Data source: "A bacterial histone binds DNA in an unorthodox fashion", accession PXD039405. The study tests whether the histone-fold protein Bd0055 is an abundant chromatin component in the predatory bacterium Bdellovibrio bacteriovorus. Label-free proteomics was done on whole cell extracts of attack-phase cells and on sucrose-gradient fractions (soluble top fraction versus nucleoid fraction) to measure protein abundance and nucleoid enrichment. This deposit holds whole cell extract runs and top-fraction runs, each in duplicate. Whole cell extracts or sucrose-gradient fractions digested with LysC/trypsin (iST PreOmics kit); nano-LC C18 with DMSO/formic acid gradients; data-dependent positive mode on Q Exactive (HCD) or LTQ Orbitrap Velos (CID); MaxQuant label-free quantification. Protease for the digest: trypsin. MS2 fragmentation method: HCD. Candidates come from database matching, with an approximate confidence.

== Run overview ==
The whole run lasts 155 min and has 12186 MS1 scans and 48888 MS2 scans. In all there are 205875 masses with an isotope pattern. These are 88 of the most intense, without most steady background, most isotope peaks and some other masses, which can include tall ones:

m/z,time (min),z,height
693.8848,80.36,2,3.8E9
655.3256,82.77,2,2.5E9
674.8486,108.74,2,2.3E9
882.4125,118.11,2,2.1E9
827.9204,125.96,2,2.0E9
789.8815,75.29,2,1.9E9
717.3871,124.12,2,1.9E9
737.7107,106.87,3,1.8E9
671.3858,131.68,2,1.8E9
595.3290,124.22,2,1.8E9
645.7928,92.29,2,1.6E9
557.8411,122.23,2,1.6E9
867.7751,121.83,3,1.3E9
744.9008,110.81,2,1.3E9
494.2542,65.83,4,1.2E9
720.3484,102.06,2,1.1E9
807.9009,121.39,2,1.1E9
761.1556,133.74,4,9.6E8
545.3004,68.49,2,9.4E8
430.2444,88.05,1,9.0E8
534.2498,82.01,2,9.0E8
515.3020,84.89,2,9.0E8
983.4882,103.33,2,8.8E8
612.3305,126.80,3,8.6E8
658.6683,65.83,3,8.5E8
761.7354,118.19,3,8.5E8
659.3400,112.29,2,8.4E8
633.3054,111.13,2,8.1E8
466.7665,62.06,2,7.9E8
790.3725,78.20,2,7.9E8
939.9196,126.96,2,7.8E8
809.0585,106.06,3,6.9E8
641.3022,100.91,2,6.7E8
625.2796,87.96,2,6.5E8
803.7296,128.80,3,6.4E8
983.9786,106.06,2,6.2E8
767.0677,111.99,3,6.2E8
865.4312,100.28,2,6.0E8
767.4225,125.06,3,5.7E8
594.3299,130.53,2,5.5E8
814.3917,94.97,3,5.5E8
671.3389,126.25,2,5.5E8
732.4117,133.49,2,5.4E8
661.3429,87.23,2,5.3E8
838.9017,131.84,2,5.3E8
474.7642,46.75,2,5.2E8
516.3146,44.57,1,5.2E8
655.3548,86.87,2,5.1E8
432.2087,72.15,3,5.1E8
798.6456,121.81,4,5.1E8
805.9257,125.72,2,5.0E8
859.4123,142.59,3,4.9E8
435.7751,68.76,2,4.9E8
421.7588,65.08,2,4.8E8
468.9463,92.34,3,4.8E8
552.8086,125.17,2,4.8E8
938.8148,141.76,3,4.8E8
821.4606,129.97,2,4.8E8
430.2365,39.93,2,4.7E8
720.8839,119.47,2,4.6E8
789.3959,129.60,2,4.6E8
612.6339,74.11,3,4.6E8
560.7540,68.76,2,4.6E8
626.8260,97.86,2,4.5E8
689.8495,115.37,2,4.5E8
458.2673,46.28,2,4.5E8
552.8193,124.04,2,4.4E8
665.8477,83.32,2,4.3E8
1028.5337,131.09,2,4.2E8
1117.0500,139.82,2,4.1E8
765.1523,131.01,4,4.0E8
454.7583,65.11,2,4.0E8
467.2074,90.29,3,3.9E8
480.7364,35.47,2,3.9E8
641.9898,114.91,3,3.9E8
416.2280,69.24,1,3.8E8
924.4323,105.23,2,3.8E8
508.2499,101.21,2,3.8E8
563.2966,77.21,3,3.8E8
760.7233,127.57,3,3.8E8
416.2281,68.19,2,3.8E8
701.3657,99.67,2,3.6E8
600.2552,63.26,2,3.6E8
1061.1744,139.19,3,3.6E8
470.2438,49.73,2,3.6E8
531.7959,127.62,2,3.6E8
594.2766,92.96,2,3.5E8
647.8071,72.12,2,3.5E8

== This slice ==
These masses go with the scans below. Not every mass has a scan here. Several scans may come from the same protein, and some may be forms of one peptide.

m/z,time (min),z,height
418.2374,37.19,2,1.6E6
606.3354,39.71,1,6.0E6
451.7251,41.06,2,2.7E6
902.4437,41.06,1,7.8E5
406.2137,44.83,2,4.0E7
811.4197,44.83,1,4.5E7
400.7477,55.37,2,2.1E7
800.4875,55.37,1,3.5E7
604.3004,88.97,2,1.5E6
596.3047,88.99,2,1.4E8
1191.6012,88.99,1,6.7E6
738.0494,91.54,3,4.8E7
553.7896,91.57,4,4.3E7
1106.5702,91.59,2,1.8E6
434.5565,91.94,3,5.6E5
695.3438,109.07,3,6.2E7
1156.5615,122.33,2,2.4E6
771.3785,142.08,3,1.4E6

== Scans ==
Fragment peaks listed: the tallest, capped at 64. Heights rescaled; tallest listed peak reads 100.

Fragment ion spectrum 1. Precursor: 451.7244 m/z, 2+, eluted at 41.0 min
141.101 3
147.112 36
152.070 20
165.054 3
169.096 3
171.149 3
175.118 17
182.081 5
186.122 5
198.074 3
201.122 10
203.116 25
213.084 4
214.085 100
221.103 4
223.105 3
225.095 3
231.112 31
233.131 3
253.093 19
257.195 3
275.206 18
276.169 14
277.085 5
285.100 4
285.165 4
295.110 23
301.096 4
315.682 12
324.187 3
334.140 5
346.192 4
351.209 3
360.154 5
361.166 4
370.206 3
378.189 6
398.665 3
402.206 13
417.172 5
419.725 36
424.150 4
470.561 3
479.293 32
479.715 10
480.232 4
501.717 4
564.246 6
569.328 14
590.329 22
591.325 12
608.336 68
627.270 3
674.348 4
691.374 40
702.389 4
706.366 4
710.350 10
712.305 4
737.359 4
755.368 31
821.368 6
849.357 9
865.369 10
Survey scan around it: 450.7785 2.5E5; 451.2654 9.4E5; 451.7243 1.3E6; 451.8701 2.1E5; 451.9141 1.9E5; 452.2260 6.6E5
Interpreted peaks:
- 147.112: y(1)
- 231.112: b(2)-CH4SO
- 257.195: y(2)-H2O
- 275.206: y(2)
- 295.110: b(2)
- 334.140: int EGF
- 346.192: y(6)-CH4SO²⁺
- 360.154: b(3)-CH4SO
- 378.189: y(6)²⁺
- 417.172: b(4)-CH4SO
- 419.725: prec-CH4SO²⁺
- 424.150: b(3)
- 479.293: y(4)
- 590.329: y(5)-H2O
- 608.336: y(5)
- 691.374: y(6)-CH4SO
- 737.359: y(6)-H2O
- 755.368: y(6)
ID: FM[Oxidation]EGFKK
Confidence: 99%
From: Small ribosomal subunit protein bS6 (rpsF, Q6MRP3)

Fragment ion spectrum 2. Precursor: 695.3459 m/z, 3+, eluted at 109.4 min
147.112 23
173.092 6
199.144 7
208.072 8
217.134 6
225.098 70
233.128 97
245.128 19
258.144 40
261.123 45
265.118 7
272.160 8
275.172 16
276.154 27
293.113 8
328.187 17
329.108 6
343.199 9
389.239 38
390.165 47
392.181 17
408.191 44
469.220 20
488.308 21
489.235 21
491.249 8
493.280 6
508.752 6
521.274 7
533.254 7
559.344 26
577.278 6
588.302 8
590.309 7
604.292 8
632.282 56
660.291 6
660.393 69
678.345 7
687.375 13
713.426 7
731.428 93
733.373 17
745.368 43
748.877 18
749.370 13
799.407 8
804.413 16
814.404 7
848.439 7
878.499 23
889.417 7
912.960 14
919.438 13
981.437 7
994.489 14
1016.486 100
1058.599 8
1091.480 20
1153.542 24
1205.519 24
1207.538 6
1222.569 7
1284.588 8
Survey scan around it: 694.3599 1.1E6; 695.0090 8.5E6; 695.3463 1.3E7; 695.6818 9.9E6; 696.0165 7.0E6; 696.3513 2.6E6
Interpreted peaks:
- 147.112: y(1)
- 233.128: a(2)
- 258.144: y(2)-NH3
- 261.123: b(2)
- 272.160: int ASL
- 275.172: y(2)
- 328.187: int EVV
- 390.165: b(3)
- 392.181: int YEV
- 489.235: b(4)
- 491.249: int YEVV
- 508.752: y(9)²⁺
- 533.254: y(4)
- 577.278: y(10)²⁺
- 588.302: b(5)
- 687.375: b(6)
- 733.373: y(6)
- 748.877: y(13)²⁺
- 804.413: y(7)
- 919.438: y(8)
- 1016.486: y(9)
- 1153.542: y(10)
- 1284.588: y(11)
ID: PYEVVVLMHPDASLEEQK
Confidence: 90%
From: Small ribosomal subunit protein bS6 (rpsF, Q6MRP3)
Probable co-eluting peptide: SHPFYISGSDNFATAVIEK [z=3] - b(2) 225.098, y(2) 276.154, y(3) 389.239, b(4) 469.220, y(4) 488.308, y(5) 559.344, b(5) 632.282, y(6) 660.393, y(7) 731.428, b(6) 745.368, y(8) 878.499, b(8) 889.417, b(10) 1091.480, b(11) 1205.519

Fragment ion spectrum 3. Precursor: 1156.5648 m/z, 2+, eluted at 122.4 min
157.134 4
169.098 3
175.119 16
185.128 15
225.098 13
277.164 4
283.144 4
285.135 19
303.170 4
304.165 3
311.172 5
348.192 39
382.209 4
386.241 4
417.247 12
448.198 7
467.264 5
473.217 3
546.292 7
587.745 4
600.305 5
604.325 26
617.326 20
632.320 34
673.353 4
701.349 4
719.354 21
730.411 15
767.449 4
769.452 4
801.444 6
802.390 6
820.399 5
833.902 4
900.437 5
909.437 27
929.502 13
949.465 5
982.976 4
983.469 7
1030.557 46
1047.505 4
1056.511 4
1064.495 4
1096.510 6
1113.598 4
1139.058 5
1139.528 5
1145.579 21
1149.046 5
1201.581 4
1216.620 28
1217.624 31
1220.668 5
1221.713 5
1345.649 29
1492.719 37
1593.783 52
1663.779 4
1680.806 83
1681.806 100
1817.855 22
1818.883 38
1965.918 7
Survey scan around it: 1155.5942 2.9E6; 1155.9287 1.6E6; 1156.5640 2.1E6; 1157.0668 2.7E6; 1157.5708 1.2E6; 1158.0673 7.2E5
Interpreted peaks:
- 157.134: a(2)
- 175.119: y(1)
- 185.128: b(2)
- 225.098: int HS
- 285.135: int FH
- 304.165: y(2)
- 348.192: b(3)
- 417.247: y(3)
- 448.198: int YFH
- 473.217: int FHST
- 546.292: y(4)
- 600.305: y(5)-NH3
- 604.325: a(5)
- 617.326: y(5)
- 632.320: b(5)
- 701.349: b(6)-H2O
- 719.354: b(6)
- 730.411: y(6)
- 801.444: y(7)
- 802.390: b(7)-H2O
- 820.399: b(7)
- 900.437: y(16)-H2O²⁺
- 909.437: y(16)²⁺
- 929.502: y(8)
- 949.465: b(8)-H2O
- 982.976: y(17)²⁺
- 983.469: y(17)²⁺ iso1
- 1030.557: y(9)
- 1064.495: y(18)²⁺
- 1096.510: b(9)
- 1145.579: y(10)
- 1216.620: y(11)
- 1217.624: y(11) iso1
- 1345.649: y(12)
- 1492.719: y(13)
- 1593.783: y(14)
- 1663.779: y(15)-NH3
- 1680.806: y(15)
- 1681.806: y(15) iso1
- 1817.855: y(16)
ID: AIYFHSTFEADTQAIAELER
Confidence: 99%
From: Small ribosomal subunit protein bS6 (rpsF, Q6MRP3)

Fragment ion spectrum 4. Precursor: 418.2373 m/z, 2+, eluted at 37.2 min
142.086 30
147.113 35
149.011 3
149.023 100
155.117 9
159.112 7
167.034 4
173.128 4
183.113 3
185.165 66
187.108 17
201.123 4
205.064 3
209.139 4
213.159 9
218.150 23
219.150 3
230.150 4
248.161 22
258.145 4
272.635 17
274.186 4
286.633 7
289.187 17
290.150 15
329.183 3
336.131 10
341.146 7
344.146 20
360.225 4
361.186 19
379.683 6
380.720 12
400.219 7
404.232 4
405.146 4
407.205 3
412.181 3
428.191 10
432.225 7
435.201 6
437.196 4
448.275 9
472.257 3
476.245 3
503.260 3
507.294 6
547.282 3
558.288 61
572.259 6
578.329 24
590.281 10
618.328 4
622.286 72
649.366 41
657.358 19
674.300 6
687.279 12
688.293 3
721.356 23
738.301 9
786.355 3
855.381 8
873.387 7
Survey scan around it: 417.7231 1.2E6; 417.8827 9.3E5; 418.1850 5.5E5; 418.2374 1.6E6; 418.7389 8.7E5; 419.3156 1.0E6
Interpreted peaks:
- 147.113: y(1)
- 159.112: a(1)
- 201.123: y(2)-NH3
- 218.150: y(2)
- 230.150: a(2)
- 258.145: b(2)
- 289.187: y(3)
- 290.150: int AAF
- 329.183: b(3)
- 360.225: y(4)
- 361.186: int AAFA
- 507.294: y(5)
- 547.282: b(5)
- 578.329: y(6)
- 618.328: b(6)
- 649.366: y(7)
ID: K[Carboxymethyl]AAFAAAK
Confidence: 75%
From: Small ribosomal subunit protein bS6 (rpsF, Q6MRP3), if the peptide is right

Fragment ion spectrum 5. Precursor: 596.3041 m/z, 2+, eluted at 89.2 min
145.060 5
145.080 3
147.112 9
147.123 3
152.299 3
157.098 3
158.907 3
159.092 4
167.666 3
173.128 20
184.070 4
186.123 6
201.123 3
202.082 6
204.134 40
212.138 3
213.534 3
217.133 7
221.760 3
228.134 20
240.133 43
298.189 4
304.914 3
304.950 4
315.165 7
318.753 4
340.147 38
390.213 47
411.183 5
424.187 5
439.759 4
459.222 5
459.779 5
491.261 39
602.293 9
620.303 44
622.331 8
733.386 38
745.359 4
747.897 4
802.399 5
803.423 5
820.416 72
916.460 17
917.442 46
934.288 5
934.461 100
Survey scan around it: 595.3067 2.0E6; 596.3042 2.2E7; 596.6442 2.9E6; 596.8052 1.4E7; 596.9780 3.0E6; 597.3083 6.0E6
Interpreted peaks:
- 145.060: b(2)
- 147.112: y(1)
- 159.092: W immonium
- 173.128: int SI-CO
- 184.070: int NS-H2O
- 186.123: y(2)-H2O
- 201.123: int SI
- 202.082: int NS
- 204.134: y(2)
- 228.134: int IN
- 240.133: b(3)-H2O
- 315.165: int SIN
- 390.213: y(3)
- 459.222: b(5)
- 491.261: y(4)
- 602.293: y(5)-H2O
- 620.303: y(5)
- 733.386: y(6)
- 802.399: b(8)
- 820.416: y(7)
- 917.442: y(8)-NH3
- 934.461: y(8)
ID: GSINSLETWGK
Confidence: 99%
From: Small ribosomal subunit protein bS6 (rpsF, Q6MRP3)

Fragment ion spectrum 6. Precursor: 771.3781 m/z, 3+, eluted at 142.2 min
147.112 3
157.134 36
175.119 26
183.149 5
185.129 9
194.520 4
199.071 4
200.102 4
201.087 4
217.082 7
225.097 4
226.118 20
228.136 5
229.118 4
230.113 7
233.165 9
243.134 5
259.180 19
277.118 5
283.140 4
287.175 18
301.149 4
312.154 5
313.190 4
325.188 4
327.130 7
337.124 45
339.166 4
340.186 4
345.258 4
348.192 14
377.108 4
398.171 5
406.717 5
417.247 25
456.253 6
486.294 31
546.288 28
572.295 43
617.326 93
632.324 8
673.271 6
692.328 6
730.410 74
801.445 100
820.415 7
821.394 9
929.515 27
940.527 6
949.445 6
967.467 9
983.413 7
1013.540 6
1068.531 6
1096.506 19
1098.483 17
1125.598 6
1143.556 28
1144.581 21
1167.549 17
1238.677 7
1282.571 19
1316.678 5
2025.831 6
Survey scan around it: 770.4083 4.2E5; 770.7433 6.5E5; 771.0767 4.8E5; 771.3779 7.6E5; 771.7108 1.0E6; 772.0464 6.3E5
The same neutral mass as scan 3, at another charge, but 20 min later. Recurring here: that scan's b(9), y(1), y(3), y(4), y(5), y(6), y(7) and y(8).
Interpreted peaks:
- 157.134: a(2)
- 175.119: y(1)
- 185.129: b(2)
- 199.071: int DT-H2O
- 200.102: int QA
- 201.087: int EA
- 217.082: int DT
- 225.097: int HS
- 230.113: int TQ
- 243.134: int EL
- 277.118: int FE
- 283.140: int TQA-H2O
- 301.149: int TQA
- 313.190: int QAI
- 348.192: b(3)
- 417.247: y(3)
- 456.253: y(8)-H2O²⁺
- 546.288: y(4)
- 617.326: y(5)
- 632.324: b(5)
- 730.410: y(6)
- 801.445: y(7)
- 929.515: y(8)
- 949.445: b(8)-H2O
- 967.467: b(8)
- 1013.540: y(9)-NH3
- 1096.506: b(9)
- 1167.549: b(10)
- 1282.571: b(11)
ID: AIYFHSTFEADTQAIAELER
Confidence: 99%
From: Small ribosomal subunit protein bS6 (rpsF, Q6MRP3)

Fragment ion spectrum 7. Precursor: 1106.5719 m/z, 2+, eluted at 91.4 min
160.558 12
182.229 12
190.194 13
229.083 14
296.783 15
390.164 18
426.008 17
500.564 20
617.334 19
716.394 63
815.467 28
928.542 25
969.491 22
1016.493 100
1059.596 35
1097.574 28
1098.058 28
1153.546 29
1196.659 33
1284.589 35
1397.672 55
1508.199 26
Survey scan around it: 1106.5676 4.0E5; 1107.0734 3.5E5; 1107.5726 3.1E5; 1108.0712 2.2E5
Compared with scan 2, the neutral mass is about 128.11 Da heavier. Shared peaks include scan 2's y(9), y(10) and y(11). Moved by the same mass: that scan's b(4) to 617.334 (b(5) here).
Interpreted peaks:
- 390.164: int PYE
- 617.334: b(5)
- 716.394: b(6)
- 815.467: b(7)
- 928.542: b(8)
- 969.491: b(17)²⁺
- 1016.493: y(9)
- 1059.596: b(9)
- 1097.574: prec-H2O²⁺
- 1098.058: prec-NH3²⁺
- 1153.546: y(10)
- 1196.659: b(10)
- 1284.589: y(11)
- 1397.672: y(12)
ID: KPYEVVVLMHPDASLEEQK
Confidence: 90%
From: Small ribosomal subunit protein bS6 (rpsF, Q6MRP3)

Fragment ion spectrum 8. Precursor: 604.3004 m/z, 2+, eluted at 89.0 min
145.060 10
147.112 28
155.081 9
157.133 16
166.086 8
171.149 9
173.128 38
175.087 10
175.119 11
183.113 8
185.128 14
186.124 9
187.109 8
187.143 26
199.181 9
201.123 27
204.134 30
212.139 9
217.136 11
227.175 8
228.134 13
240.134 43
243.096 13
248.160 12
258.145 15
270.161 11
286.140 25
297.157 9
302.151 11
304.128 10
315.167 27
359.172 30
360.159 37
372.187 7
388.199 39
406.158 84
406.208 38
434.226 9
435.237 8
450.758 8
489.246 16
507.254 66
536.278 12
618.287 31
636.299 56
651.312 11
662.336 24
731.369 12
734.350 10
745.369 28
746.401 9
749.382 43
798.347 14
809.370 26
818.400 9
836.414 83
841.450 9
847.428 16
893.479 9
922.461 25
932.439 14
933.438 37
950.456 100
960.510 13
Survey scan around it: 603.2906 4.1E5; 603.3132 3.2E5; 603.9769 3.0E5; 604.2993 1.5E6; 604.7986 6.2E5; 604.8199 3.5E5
Against scan 5, this peptide measures about 15.99 Da heavier. Recurring here: scan 5's b(2), y(1) and y(2). Moved by the same mass: scan 5's y(3) to 406.208, y(4) to 507.254, y(5) to 636.299, y(6) to 749.382, y(7) to 836.414.
Interpreted peaks:
- 145.060: b(2)
- 147.112: y(1)
- 173.128: int SI-CO
- 183.113: int SI-H2O
- 186.124: y(2)-H2O
- 187.109: y(2)-NH3
- 201.123: int SI
- 204.134: y(2)
- 228.134: int IN
- 240.134: b(3)-H2O
- 258.145: b(3)
- 297.157: int SIN-H2O
- 304.128: int TW[Oxidation]
- 315.167: int SIN
- 372.187: b(4)
- 388.199: y(3)-H2O
- 406.208: y(3)
- 489.246: y(4)-H2O
- 507.254: y(4)
- 618.287: y(5)-H2O
- 636.299: y(5)
- 731.369: y(6)-H2O
- 749.382: y(6)
- 818.400: y(7)-H2O
- 836.414: y(7)
- 932.439: y(8)-H2O
- 933.438: y(8)-NH3
- 950.456: y(8)
ID: GSINSLETW[Oxidation]GK
Confidence: 90%
From: Small ribosomal subunit protein bS6 (rpsF, Q6MRP3)

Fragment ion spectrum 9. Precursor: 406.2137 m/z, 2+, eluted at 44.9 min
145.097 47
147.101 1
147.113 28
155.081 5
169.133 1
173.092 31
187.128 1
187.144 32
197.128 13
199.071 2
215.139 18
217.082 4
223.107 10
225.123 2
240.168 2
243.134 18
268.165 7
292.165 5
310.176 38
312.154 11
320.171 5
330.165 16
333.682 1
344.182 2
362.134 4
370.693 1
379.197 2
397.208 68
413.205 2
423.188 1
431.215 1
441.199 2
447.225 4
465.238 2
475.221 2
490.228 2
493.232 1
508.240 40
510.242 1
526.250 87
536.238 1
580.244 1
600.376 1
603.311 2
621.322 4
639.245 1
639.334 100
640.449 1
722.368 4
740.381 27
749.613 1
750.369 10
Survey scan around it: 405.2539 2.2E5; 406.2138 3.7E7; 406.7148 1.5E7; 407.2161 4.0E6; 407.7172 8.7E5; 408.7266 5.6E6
Interpreted peaks:
- 145.097: a(2)
- 147.113: y(1)
- 155.081: b(2)-H2O
- 173.092: b(2)
- 187.144: int TI-CO
- 197.128: int TI-H2O
- 199.071: int ES-H2O
- 215.139: int TI
- 217.082: int ES
- 225.123: int IE-H2O
- 243.134: int IE
- 268.165: b(3)-H2O
- 292.165: y(2)-H2O
- 310.176: y(2)
- 312.154: int IES-H2O
- 320.171: y(5)²⁺
- 330.165: int IES
- 344.182: int TIE
- 370.693: y(6)²⁺
- 379.197: y(3)-H2O
- 397.208: y(3)
- 431.215: int TIES
- 493.232: int IESY
- 508.240: y(4)-H2O
- 526.250: y(4)
- 621.322: y(5)-H2O
- 639.334: y(5)
- 722.368: y(6)-H2O
- 740.381: y(6)
ID: ATIESYK
Confidence: 99%
From: Small ribosomal subunit protein bS6 (rpsF, Q6MRP3)

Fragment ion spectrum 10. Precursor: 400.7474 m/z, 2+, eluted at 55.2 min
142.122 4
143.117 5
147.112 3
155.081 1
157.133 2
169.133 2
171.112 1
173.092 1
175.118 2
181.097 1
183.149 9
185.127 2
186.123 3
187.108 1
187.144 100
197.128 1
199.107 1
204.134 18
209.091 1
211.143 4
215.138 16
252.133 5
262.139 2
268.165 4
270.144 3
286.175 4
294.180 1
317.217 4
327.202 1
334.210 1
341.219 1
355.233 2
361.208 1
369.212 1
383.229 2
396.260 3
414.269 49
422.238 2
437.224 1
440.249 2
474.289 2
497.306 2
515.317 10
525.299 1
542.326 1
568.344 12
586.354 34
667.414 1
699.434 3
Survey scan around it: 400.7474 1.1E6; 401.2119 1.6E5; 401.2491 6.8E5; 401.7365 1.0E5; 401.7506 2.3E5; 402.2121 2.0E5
Interpreted peaks:
- 143.117: int IG-CO
- 147.112: y(1)
- 155.081: int AT-H2O
- 157.133: int LA-CO
- 171.112: int IG
- 173.092: int AT
- 181.097: int TP-H2O
- 183.149: int PI-CO
- 185.127: int LA
- 186.123: y(2)-H2O
- 187.108: y(2)-NH3
- 187.144: a(2)
- 197.128: b(2)-H2O
- 199.107: int TP
- 204.134: y(2)
- 211.143: int PI
- 215.138: b(2)
- 252.133: int ATP-H2O
- 268.165: b(3)-H2O
- 270.144: int ATP
- 286.175: b(3)
- 317.217: y(3)
- 341.219: y(7)-H2O²⁺
- 369.212: b(4)-H2O
- 383.229: int LATP
- 396.260: y(4)-H2O
- 414.269: y(4)
- 497.306: y(5)-H2O
- 515.317: y(5)
- 568.344: y(6)-H2O
- 586.354: y(6)
- 699.434: y(7)
ID: TLATPIGK
Confidence: 99%
From: Small ribosomal subunit protein bS6 (rpsF, Q6MRP3)

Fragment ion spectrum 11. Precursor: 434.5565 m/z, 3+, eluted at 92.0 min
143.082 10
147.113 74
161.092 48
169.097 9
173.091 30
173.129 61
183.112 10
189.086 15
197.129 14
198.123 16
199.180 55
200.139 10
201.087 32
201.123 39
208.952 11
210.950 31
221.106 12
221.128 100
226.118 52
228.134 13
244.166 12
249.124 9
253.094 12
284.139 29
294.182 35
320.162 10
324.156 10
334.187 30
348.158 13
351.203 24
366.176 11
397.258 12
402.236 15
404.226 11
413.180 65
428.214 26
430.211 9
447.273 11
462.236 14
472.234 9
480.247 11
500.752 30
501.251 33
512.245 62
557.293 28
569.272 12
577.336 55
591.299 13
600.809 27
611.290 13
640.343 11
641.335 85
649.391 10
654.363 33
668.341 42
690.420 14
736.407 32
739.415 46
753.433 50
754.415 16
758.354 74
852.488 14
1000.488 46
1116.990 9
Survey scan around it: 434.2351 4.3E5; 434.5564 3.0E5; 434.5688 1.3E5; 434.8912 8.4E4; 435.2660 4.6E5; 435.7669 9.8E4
Interpreted peaks:
- 147.113: y(1)
- 161.092: a(2)
- 189.086: b(2)
- 294.182: y(2)
- 351.203: y(3)
- 462.236: y(4)-H2O
- 472.234: y(7)²⁺
- 480.247: y(4)
- 500.752: y(8)²⁺
- 501.251: y(8)²⁺ iso1
- 557.293: y(9)²⁺
- 569.272: b(10)-H2O²⁺
- 600.809: y(10)²⁺
- 611.290: y(5)
- 758.354: y(6)
- 1000.488: y(8)
ID: TSLGK[Carbamidomethyl]FMEGFK
Confidence: 90%
From: Small ribosomal subunit protein bS6 (rpsF, Q6MRP3)

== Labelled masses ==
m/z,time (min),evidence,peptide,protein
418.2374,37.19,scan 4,K[Carboxymethyl]AAFAAAK (uncertain),"rpsF, if the peptide is right"
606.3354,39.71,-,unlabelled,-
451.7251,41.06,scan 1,FM[Oxidation]EGFKK,rpsF
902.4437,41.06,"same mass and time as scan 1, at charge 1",FM[Oxidation]EGFKK,rpsF
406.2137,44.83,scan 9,ATIESYK,rpsF
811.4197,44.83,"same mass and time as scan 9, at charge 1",ATIESYK,rpsF
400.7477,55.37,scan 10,TLATPIGK,rpsF
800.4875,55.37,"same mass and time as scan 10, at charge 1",TLATPIGK,rpsF
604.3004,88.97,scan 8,GSINSLETW[Oxidation]GK,rpsF
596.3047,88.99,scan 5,GSINSLETWGK,rpsF
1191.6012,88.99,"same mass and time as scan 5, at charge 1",GSINSLETWGK,rpsF
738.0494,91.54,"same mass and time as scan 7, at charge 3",KPYEVVVLMHPDASLEEQK,rpsF
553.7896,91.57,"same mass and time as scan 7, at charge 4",KPYEVVVLMHPDASLEEQK,rpsF
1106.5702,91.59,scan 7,KPYEVVVLMHPDASLEEQK,rpsF
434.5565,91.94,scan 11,TSLGK[Carbamidomethyl]FMEGFK,rpsF
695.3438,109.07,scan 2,PYEVVVLMHPDASLEEQK,rpsF
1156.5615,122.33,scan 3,AIYFHSTFEADTQAIAELER,rpsF
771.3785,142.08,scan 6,AIYFHSTFEADTQAIAELER,rpsF

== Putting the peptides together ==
- Scans 1, 2, 3, 5, 6, 7, 8, 9, 10 and 11: 8 peptides of Small ribosomal subunit protein bS6 (rpsF, Q6MRP3). These scans cover residues 8-26, 34-51, 53-60, 64-83 and 103-114 of its 152 residues. Scan 4 may belong here too.